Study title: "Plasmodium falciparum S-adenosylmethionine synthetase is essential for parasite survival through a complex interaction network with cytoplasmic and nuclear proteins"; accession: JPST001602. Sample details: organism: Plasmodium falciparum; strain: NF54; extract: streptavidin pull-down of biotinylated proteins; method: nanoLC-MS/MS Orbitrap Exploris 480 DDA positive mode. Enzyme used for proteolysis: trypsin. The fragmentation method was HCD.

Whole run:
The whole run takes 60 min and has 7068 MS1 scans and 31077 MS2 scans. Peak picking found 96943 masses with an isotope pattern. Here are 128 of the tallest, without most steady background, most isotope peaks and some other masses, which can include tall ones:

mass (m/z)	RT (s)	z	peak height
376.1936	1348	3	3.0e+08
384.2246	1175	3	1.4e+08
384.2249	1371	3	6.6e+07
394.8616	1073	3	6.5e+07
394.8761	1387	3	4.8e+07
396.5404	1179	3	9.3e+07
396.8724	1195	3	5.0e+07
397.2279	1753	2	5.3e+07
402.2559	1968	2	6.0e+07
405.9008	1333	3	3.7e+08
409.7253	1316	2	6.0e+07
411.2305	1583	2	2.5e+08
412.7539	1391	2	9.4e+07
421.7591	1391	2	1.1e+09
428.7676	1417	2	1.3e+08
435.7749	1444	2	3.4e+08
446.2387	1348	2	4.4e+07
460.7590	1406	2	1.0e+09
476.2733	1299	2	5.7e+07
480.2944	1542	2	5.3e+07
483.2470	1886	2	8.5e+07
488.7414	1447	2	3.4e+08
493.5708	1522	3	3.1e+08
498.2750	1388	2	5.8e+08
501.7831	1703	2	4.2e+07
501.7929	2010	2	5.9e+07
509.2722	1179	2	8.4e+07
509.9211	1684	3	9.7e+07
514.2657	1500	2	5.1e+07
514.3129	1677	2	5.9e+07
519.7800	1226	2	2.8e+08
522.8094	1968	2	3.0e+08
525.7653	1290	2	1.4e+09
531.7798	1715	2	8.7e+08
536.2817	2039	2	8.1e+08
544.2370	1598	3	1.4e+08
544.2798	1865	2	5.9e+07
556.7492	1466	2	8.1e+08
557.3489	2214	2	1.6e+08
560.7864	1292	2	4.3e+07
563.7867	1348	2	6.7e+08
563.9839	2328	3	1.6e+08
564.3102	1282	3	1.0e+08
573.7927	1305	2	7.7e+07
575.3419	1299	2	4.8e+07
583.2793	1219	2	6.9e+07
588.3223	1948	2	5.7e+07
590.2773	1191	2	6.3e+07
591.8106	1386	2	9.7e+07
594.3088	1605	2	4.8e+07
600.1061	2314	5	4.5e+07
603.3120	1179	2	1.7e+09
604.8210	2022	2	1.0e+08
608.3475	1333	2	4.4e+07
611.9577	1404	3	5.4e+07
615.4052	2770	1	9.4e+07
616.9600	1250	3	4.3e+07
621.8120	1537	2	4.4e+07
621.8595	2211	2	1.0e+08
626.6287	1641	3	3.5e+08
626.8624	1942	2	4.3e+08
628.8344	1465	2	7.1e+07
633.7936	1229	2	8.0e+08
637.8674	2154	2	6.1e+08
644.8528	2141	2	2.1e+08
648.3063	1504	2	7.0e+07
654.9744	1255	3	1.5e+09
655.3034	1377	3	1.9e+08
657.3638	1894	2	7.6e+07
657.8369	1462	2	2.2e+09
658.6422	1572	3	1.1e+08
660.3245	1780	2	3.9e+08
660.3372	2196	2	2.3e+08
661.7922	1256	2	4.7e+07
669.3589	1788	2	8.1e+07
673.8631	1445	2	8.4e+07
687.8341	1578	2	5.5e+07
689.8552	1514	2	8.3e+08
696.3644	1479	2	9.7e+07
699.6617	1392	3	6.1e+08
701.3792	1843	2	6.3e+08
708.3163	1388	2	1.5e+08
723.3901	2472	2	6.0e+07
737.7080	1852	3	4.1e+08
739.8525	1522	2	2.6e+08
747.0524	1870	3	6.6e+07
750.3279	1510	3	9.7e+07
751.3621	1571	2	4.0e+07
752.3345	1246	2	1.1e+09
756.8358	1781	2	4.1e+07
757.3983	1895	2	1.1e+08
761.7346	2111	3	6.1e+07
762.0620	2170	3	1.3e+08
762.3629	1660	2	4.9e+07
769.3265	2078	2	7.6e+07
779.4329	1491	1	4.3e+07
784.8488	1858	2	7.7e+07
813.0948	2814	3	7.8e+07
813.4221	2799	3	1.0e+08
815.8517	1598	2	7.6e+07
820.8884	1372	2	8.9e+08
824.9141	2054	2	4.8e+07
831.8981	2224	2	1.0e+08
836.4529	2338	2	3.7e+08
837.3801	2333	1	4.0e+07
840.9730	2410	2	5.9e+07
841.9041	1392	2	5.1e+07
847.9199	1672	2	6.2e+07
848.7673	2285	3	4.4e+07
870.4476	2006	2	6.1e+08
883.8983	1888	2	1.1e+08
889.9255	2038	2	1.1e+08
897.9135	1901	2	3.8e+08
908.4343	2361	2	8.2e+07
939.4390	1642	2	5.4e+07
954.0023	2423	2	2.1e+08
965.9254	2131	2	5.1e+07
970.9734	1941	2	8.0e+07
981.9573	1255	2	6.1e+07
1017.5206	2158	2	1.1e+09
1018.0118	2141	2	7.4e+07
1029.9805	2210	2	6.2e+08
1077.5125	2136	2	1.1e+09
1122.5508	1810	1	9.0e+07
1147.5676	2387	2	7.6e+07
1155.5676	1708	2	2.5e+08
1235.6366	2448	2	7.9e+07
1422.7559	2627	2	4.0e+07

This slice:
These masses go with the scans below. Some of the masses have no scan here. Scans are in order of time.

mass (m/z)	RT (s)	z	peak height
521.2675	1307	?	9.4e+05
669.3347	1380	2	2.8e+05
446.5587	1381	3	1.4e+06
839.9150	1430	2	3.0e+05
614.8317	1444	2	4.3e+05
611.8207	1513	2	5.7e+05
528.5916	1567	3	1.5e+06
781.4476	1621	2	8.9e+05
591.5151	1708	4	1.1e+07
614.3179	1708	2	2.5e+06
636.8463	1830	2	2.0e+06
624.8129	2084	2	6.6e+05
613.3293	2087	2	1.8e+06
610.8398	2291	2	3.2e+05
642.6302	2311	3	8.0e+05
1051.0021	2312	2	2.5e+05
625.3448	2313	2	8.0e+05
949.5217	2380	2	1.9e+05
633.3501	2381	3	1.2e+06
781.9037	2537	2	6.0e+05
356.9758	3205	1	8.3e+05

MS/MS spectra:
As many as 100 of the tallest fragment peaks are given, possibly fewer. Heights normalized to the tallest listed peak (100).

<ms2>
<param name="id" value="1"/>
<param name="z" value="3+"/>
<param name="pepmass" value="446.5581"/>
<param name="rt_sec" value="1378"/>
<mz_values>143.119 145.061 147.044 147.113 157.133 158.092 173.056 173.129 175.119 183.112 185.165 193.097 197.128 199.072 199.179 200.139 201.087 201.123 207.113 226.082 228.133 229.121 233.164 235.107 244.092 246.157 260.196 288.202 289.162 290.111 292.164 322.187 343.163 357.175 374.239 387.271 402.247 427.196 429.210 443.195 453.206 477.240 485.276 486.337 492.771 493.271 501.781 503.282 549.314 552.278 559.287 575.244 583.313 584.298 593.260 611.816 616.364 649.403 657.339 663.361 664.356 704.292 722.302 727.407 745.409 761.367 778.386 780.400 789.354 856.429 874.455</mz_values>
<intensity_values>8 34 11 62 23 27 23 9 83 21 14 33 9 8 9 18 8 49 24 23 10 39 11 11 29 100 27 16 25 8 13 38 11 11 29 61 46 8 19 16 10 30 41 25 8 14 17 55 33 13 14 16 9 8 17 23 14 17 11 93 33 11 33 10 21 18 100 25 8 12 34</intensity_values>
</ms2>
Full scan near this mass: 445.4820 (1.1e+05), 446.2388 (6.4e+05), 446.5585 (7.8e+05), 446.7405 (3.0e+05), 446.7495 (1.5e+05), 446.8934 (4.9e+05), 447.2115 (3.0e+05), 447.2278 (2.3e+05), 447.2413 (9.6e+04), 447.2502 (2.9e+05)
Assignments: {"y1": 147.113, "y2": 260.196, "y3": 374.239, "y4": 503.282, "y5": 616.364, "y6": 745.409, "y7": 874.455, "y8++": 501.781, "y9++": 583.313, "y10++": 611.816, "b2": 173.056, "b5": 593.260, "b6": 722.302, "y4-H2O": 485.276, "y6-H2O": 727.407, "y7-H2O": 856.429, "y7-NH3++": 429.210, "y8-H2O++": 492.771, "y8-NH3++": 493.271, "b5-H2O": 575.244, "b6-H2O": 704.292, "a2": 145.061, "internal IEN": 357.175}
Possible identities: {"N(deam)GYKEEIENLK": "secure"}

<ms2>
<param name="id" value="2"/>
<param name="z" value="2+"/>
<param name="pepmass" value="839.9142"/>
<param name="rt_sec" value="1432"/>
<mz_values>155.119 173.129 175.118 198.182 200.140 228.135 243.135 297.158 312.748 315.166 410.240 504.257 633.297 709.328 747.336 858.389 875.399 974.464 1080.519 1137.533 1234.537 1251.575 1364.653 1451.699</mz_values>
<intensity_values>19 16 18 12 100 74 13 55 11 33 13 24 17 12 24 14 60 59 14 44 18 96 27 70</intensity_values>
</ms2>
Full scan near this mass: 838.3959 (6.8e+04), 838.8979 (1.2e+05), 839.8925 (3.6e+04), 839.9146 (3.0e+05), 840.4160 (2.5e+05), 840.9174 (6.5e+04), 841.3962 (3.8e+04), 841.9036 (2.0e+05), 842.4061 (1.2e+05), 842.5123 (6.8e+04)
Assignments: {"y1": 175.118, "y4": 504.257, "y5": 633.297, "y6": 747.336, "y7": 875.399, "y8": 974.464, "y9": 1137.533, "y10": 1251.575, "y11": 1364.653, "y12": 1451.699, "b2": 228.135, "b3": 315.166, "y10-NH3": 1234.537, "b3-H2O": 297.158, "b4-H2O": 410.240, "a2": 200.140}
Possible identities: {"NISINYVQNENTNR": "secure"}

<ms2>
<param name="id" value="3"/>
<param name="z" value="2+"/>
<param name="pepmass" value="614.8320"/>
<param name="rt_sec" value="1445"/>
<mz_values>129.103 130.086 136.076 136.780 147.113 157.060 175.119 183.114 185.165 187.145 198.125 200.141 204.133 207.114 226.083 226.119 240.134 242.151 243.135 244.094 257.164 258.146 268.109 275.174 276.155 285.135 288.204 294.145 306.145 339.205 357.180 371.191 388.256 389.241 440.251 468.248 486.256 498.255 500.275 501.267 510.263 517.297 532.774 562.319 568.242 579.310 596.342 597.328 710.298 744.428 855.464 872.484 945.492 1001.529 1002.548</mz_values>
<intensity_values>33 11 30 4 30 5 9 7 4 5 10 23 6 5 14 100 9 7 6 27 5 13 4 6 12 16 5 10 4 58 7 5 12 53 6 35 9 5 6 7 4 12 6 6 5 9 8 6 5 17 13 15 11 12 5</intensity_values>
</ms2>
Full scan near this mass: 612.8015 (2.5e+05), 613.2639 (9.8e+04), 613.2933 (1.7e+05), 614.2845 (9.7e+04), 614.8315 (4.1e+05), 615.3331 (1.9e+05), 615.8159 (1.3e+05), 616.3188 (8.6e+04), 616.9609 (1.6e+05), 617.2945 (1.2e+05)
Assignments: {"y1": 147.113, "y2": 275.174, "y3": 388.256, "y6": 744.428, "y7": 872.484, "b2": 244.094, "b3": 357.180, "y1-H2O": 129.103, "y1-NH3": 130.086, "y2-H2O": 257.164, "y2-NH3": 258.146, "y7-NH3": 855.464, "b2-H2O": 226.083}
Possible identities: {"ENIQNEILQK": "probable"}

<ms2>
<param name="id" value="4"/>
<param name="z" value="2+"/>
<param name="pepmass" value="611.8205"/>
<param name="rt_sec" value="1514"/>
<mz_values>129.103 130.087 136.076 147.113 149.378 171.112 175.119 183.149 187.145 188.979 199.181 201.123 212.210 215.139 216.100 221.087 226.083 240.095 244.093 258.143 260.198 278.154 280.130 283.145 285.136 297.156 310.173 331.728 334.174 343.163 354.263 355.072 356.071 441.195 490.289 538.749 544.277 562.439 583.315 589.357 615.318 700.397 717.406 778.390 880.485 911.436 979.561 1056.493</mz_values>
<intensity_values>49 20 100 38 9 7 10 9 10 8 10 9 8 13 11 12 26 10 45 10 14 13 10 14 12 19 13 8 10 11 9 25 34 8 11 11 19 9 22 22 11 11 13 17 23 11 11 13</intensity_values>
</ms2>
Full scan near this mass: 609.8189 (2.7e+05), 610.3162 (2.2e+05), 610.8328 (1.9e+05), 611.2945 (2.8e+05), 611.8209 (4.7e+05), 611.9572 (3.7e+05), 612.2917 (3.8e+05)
Assignments: {"y1": 147.113, "y2": 260.198, "y4": 490.289, "y5": 589.357, "y6": 717.406, "y7": 880.485, "y8": 979.561, "b2": 244.093, "b3": 343.163, "y1-H2O": 129.103, "y1-NH3": 130.087, "y6-NH3": 700.397, "b2-H2O": 226.083, "a2": 216.100, "internal VT": 201.123, "Y immonium": 136.076}
Possible identities: {"ENVYQVTELK": "secure"}

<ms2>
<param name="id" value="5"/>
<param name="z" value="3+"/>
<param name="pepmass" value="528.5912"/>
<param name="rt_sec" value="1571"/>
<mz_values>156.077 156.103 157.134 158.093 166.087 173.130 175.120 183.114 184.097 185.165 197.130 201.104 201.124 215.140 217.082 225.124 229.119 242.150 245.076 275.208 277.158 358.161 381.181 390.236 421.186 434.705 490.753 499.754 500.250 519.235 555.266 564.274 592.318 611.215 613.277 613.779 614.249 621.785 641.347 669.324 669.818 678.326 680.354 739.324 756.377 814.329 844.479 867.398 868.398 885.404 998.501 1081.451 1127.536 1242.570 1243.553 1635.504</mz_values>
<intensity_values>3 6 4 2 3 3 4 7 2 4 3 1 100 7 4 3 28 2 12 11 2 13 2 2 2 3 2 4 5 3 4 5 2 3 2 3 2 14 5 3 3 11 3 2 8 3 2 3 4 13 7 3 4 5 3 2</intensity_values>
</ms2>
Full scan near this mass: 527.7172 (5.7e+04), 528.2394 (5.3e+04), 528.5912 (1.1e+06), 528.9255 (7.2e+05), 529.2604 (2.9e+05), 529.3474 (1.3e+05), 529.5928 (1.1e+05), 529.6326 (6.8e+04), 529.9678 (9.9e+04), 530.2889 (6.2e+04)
Assignments: {"y2": 275.208, "y3": 390.236, "y5": 641.347, "y6": 756.377, "y7": 885.404, "y8": 998.501, "y8++": 499.754, "y9": 1127.536, "y9++": 564.274, "y10": 1242.570, "y10++": 621.785, "y11++": 678.326, "b2": 229.119, "y6-NH3": 739.324, "y7-H2O": 867.398, "y9-H2O++": 555.266, "y10-NH3++": 613.277, "y11-H2O++": 669.324, "y11-NH3++": 669.818, "a2": 201.124, "internal DE-CO": 217.082, "internal DE": 245.076, "internal IDE": 358.161, "y10-NH3++ isotope": 613.779}
Possible identities: {"DIIDEIEDNHDKK": "secure"}

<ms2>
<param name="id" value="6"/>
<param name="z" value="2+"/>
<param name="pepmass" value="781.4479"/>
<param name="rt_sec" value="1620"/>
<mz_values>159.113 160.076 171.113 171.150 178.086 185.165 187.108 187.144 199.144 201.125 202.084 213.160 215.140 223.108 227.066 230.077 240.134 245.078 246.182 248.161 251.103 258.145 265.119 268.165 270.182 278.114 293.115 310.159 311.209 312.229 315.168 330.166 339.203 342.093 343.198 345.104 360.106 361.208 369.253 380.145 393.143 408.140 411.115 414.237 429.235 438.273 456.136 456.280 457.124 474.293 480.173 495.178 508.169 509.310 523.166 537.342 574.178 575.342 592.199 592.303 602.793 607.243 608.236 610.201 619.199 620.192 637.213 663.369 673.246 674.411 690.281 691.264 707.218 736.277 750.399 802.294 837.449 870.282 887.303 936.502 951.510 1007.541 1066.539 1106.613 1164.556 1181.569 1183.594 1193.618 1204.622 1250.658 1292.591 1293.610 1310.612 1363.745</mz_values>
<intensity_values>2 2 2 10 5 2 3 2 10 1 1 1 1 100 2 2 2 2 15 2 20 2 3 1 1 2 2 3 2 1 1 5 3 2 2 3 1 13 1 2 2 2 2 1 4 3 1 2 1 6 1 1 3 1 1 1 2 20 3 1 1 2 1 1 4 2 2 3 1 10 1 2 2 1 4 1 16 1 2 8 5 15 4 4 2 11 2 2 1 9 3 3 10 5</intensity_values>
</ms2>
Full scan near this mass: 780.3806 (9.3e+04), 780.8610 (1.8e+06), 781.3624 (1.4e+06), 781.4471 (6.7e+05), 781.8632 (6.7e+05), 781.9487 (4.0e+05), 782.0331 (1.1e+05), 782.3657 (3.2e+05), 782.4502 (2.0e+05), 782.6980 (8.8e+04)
Assignments: {"y2": 248.161, "y7": 663.369, "y8": 750.399, "y10": 936.502, "y11": 1007.541, "y12": 1106.613, "y14": 1250.658, "y15": 1363.745, "b2": 199.144, "b3": 312.229, "b4": 369.253, "b5": 456.280, "b5-H2O": 438.273, "b6-H2O": 537.342, "a2": 171.150}
Possible identities: {"VVLGSVAVSSSGGTITK": "secure"}
Likely interfering peptide: SYEDDNYVTIDVK [z=2] - y2 246.182, b2 251.103, y3 361.208, b3 380.145, y4 474.293, y5 575.342, b5 610.201, y6 674.411, b7 887.303, y8 951.510, y9 1066.539, y10 1181.569, y11 1310.612

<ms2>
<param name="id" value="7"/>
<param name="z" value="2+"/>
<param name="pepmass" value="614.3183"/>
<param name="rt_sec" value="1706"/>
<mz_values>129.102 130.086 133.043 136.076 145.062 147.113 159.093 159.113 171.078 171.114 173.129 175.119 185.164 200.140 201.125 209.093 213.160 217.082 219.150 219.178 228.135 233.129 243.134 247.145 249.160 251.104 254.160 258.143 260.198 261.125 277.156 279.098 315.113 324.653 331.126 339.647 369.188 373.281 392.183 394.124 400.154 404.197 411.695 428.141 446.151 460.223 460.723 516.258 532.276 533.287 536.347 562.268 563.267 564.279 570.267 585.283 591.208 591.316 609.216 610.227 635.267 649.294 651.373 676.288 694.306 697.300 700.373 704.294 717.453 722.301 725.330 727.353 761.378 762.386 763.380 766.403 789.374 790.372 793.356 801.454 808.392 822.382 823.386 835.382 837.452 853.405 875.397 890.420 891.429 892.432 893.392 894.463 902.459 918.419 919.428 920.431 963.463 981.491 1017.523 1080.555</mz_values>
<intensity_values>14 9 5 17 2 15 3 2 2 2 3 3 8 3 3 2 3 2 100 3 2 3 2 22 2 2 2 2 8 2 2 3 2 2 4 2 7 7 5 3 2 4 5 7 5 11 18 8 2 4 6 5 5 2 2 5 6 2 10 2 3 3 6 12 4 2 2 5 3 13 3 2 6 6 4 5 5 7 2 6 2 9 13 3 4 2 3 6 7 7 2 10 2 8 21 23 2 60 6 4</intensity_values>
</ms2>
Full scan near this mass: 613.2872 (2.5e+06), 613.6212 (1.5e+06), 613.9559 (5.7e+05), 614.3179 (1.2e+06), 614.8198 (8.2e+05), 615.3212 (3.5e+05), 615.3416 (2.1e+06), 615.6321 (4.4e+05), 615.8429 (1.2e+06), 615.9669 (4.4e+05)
Assignments: {"y1": 147.113, "y2": 260.198, "y3": 373.281, "y4": 536.347, "y5": 651.373, "y6": 766.403, "y8": 894.463, "y9": 981.491, "y10": 1080.555, "b2": 247.145, "y1-H2O": 129.102, "y1-NH3": 130.086, "y10-NH3++": 532.276, "a2": 219.150, "internal SG": 145.062, "internal YL-CO": 249.160, "internal DY-CO": 251.104, "internal YL": 277.156, "internal DY": 279.098, "internal SGAD": 331.126, "internal DYL": 392.183, "internal DDY": 394.124, "Y immonium": 136.076}
Possible identities: {"FVSGADDYLIK": "secure"}

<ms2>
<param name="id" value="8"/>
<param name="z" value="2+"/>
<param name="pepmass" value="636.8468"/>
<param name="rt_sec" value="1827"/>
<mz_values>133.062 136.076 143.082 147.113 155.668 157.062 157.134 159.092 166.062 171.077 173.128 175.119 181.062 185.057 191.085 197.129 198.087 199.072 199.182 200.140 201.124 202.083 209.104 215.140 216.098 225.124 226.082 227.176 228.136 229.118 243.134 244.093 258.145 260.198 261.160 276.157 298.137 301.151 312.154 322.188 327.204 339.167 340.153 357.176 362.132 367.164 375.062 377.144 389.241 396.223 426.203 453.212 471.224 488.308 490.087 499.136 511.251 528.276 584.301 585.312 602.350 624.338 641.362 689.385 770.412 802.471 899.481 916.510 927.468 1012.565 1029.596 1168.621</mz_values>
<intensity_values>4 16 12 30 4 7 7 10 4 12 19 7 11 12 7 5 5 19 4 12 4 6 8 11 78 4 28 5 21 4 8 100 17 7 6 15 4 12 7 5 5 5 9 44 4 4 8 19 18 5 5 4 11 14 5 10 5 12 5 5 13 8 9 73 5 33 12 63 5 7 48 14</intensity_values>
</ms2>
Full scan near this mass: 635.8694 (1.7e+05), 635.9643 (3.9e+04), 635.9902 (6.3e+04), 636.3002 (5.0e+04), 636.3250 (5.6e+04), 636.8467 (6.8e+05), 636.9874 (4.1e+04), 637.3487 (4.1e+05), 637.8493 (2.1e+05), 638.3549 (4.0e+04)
Assignments: {"y1": 147.113, "y2": 276.157, "y3": 389.241, "y4": 488.308, "y5": 602.350, "y6": 689.385, "y7": 802.471, "y8": 916.510, "y9": 1029.596, "b2": 244.093, "b3": 357.176, "b4": 471.224, "b5": 584.301, "y2-H2O": 258.145, "y8-NH3": 899.481, "y9-NH3": 1012.565, "b2-H2O": 226.082, "b3-H2O": 339.167, "b3-NH3": 340.153, "b4-H2O": 453.212, "a2": 216.098, "internal IS-CO": 173.128, "internal LN-CO": 200.140, "internal IS": 201.124, "internal SN": 202.083, "internal EL-CO": 215.140, "internal EL-H2O": 225.124, "internal LN": 228.136, "internal EL": 243.134, "internal SNV": 301.151, "internal NVL": 327.204}
Possible identities: {"NELNISNVLEK": "secure"}

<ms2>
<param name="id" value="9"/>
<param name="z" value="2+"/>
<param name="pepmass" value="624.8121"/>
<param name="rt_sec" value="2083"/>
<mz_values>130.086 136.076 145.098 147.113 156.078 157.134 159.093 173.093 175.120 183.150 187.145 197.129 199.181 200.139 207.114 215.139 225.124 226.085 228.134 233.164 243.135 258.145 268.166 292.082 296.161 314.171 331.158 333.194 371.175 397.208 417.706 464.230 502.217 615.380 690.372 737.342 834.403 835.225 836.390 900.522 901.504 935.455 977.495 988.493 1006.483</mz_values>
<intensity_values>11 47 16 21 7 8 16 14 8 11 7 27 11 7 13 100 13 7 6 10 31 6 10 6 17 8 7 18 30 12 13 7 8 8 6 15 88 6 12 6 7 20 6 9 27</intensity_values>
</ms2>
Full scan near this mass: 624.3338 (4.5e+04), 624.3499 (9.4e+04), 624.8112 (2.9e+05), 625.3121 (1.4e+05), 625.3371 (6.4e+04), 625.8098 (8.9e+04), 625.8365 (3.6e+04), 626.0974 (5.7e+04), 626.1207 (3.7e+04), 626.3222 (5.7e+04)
Assignments: {"y1": 147.113, "y2": 333.194, "y3": 464.230, "y5": 737.342, "y6": 834.403, "y6++": 417.706, "y7": 935.455, "y8": 1006.483, "b2": 243.135, "b3": 314.171, "y1-NH3": 130.086, "y8-H2O": 988.493, "b2-H2O": 225.124, "b3-H2O": 296.161, "b4-H2O": 397.208, "a2": 215.139, "internal AT-CO": 145.098, "internal AT": 173.093, "internal PLC(cam)": 371.175, "internal PLC(cam)M": 502.217, "W immonium": 159.093}
Possible identities: {"ELATPLC(cam)MWK": "secure"}

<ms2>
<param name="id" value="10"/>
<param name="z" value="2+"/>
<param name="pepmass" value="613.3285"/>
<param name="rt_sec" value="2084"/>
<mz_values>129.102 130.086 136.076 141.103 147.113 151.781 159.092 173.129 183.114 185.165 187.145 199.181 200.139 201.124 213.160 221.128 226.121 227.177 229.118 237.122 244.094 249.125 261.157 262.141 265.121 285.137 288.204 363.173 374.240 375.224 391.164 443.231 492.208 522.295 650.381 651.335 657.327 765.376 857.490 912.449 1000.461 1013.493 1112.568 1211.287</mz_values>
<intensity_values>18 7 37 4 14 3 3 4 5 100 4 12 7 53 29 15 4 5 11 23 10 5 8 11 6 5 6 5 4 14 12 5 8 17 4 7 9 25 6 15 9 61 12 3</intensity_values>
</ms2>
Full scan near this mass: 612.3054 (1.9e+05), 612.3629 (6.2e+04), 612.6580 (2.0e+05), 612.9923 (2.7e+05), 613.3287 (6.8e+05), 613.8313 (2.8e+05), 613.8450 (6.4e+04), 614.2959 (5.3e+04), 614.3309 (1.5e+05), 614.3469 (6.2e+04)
Assignments: {"y1": 147.113, "y2": 262.141, "y3": 375.224, "y4": 522.295, "y5": 651.335, "y6": 765.376, "y7": 912.449, "y8": 1013.493, "y9": 1112.568, "b2": 213.160, "y1-H2O": 129.102, "y1-NH3": 130.086, "a2": 185.165, "internal VT-CO": 173.129, "internal VT-H2O": 183.114, "internal VT": 201.124, "internal TF-CO": 221.128, "internal LD": 229.118, "internal NE": 244.094, "internal TF": 249.125, "internal FNE": 391.164, "internal TFNE": 492.208}
Possible identities: {"IVTFNEFLDK": "secure"}

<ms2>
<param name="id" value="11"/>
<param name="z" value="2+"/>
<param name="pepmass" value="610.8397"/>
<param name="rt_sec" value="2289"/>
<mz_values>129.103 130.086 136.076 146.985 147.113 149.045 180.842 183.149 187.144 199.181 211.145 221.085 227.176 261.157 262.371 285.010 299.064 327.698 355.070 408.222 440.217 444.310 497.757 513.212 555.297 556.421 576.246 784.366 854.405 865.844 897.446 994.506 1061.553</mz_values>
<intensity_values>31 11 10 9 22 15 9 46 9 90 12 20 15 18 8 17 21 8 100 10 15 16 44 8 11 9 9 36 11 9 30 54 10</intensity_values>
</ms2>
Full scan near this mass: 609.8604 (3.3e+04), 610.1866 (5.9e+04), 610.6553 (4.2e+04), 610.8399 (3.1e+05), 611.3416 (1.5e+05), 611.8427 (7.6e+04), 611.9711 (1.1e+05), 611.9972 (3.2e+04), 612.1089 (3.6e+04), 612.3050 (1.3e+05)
Assignments: {"y1": 147.113, "y2": 261.157, "y3": 408.222, "y4": 555.297, "y6": 784.366, "y7": 897.446, "y8": 994.506, "y8++": 497.757, "b2": 227.176, "y1-H2O": 129.103, "y1-NH3": 130.086, "y7-H2O++": 440.217, "a2": 199.181, "internal IP-CO": 183.149, "internal IP": 211.145}
Possible identities: {"LIPLNDFFNK": "secure"}

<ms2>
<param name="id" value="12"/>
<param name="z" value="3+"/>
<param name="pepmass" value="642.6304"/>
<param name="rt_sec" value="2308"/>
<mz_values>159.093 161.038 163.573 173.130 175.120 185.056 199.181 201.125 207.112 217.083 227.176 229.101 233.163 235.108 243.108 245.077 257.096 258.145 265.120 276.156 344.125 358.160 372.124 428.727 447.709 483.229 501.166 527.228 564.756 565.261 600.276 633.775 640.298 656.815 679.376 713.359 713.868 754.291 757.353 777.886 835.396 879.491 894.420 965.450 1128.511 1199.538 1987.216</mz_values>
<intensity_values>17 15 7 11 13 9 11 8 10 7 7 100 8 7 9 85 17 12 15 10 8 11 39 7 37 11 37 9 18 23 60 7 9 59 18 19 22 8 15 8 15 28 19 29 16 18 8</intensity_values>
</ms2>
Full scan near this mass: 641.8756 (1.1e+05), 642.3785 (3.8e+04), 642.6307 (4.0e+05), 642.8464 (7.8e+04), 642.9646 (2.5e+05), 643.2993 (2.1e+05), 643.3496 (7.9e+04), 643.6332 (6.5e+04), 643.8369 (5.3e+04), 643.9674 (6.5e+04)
Assignments: {"y2": 276.156, "y3++": 207.112, "y6": 757.353, "y7": 894.420, "y7++": 447.709, "y8": 965.450, "y8++": 483.229, "y9": 1128.511, "y9++": 564.756, "y10": 1199.538, "y10++": 600.276, "y11++": 656.815, "y12++": 713.359, "y13++": 777.886, "y14++": 835.396, "b2": 257.096, "b3": 372.124, "b4": 501.166, "y2-H2O": 258.145, "b11-H2O++": 633.775, "a2": 229.101, "a3": 344.125, "internal LL-CO": 199.181, "internal DT": 217.083, "internal LL": 227.176, "internal AY": 235.108, "internal DE": 245.077, "internal IDE": 358.160, "y9++ isotope": 565.261}
Possible identities: {"C(pyrocam)IDELLAYAHDTQHEK": "favoured"}

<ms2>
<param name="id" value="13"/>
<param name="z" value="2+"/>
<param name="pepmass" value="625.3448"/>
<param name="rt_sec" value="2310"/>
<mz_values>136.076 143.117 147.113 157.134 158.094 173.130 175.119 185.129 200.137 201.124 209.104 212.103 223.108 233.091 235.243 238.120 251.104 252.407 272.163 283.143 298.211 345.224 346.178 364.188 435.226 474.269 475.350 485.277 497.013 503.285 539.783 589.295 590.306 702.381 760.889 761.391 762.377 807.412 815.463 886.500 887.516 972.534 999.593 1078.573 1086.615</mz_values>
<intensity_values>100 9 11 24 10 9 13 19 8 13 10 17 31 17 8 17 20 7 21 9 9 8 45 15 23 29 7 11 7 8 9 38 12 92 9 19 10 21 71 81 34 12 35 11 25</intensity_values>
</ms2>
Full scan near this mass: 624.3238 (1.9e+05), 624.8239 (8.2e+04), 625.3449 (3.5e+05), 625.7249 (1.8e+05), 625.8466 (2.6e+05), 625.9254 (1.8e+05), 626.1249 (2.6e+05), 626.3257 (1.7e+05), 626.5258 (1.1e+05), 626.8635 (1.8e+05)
Assignments: {"y1": 175.119, "y3": 345.224, "y4": 474.269, "y5": 589.295, "y6": 702.381, "y7": 815.463, "y8": 886.500, "y9": 999.593, "y10": 1086.615, "b2": 251.104, "b3": 364.188, "b4": 435.226, "y1-NH3": 158.094, "b2-H2O": 233.091, "b3-H2O": 346.178, "a2": 223.108, "internal LA-CO": 157.134, "internal SL-CO": 173.130, "internal LA": 185.129, "internal SL": 201.124, "internal SLA": 272.163, "internal LAI": 298.211, "Y immonium": 136.076}
Possible identities: {"YSLAILDELGR": "secure"}

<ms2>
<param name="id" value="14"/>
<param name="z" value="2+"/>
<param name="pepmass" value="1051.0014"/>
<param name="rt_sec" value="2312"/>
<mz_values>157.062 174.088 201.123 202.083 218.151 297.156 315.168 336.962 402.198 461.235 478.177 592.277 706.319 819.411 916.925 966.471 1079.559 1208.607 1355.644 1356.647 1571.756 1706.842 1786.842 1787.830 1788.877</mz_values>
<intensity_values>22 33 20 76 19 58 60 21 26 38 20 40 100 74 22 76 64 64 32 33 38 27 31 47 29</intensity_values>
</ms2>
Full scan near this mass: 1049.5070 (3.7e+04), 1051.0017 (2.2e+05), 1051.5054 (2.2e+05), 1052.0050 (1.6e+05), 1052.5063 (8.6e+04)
Assignments: {"y2": 218.151, "y4": 461.235, "y5": 592.277, "y6": 706.319, "y7": 819.411, "y8": 966.471, "y9": 1079.559, "y10": 1208.607, "y15": 1786.842, "b2": 202.083, "b3": 315.168, "b4": 402.198, "y2-NH3": 201.123, "b3-H2O": 297.156, "a2": 174.088, "y15 isotope": 1787.830}
Possible identities: {"NSISETNFELFINMNEAK": "secure"}

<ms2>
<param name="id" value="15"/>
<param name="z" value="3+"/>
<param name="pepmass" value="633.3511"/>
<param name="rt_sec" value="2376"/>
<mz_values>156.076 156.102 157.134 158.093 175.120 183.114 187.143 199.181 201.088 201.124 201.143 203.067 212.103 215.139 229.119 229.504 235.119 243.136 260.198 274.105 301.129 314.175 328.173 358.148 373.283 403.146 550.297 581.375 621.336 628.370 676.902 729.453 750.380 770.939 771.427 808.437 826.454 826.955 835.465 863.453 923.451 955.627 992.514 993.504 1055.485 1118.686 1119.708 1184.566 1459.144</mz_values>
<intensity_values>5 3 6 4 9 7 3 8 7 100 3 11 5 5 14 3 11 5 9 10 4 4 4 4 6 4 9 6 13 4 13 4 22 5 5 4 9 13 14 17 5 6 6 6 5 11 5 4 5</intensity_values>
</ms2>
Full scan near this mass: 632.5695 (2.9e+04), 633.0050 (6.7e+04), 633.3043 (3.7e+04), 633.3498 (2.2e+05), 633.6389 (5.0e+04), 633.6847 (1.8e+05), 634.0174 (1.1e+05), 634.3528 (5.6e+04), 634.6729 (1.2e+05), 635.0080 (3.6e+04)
Assignments: {"y2": 260.198, "y3": 373.283, "y3++": 187.143, "y6": 729.453, "y8": 955.627, "y9": 1118.686, "y10++": 628.370, "y11++": 676.902, "y13++": 770.939, "y14++": 835.465, "b2": 229.119, "y14-H2O++": 826.454, "y14-NH3++": 826.955, "a2": 201.124, "internal LE-CO": 215.139, "internal PH": 235.119, "internal LE": 243.136, "internal HY": 301.129}
Possible identities: {"DLETSPHYLLNEILIK": "secure"}

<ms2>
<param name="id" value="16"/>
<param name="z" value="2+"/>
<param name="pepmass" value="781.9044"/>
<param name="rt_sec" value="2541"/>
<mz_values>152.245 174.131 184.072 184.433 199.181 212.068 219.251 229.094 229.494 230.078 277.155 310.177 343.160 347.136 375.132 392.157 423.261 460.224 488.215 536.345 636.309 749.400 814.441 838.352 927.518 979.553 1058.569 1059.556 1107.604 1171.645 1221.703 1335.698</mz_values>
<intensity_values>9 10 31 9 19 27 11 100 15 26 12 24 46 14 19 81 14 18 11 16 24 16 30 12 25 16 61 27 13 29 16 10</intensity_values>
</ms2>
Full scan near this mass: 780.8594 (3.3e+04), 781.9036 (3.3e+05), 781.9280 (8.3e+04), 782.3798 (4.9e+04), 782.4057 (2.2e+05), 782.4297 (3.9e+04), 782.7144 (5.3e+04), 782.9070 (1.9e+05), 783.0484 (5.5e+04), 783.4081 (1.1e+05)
Assignments: {"y2": 310.177, "y3": 423.261, "y4": 536.345, "y6": 814.441, "y7": 927.518, "y8": 1058.569, "y9": 1171.645, "b2": 229.094, "b3": 392.157, "b2-NH3": 212.068, "b3-NH3": 375.132, "b4-NH3": 488.215, "internal YI": 277.155}
Possible identities: {"NNYIMLYDLLYK": "secure"}

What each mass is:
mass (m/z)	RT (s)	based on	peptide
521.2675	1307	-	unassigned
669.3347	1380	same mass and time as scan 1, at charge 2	N(deam)GYKEEIENLK
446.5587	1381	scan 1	N(deam)GYKEEIENLK
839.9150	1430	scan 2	NISINYVQNENTNR
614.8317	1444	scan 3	ENIQNEILQK
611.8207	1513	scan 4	ENVYQVTELK
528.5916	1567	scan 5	DIIDEIEDNHDKK
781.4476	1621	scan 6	VVLGSVAVSSSGGTITK
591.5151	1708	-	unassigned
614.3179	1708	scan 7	FVSGADDYLIK
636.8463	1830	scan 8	NELNISNVLEK
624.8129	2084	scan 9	ELATPLC(cam)MWK
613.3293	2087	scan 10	IVTFNEFLDK
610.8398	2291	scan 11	LIPLNDFFNK
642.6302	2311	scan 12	C(pyrocam)IDELLAYAHDTQHEK (uncertain)
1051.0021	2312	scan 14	NSISETNFELFINMNEAK
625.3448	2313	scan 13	YSLAILDELGR
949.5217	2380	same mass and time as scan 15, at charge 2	DLETSPHYLLNEILIK
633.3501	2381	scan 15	DLETSPHYLLNEILIK
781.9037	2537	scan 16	NNYIMLYDLLYK
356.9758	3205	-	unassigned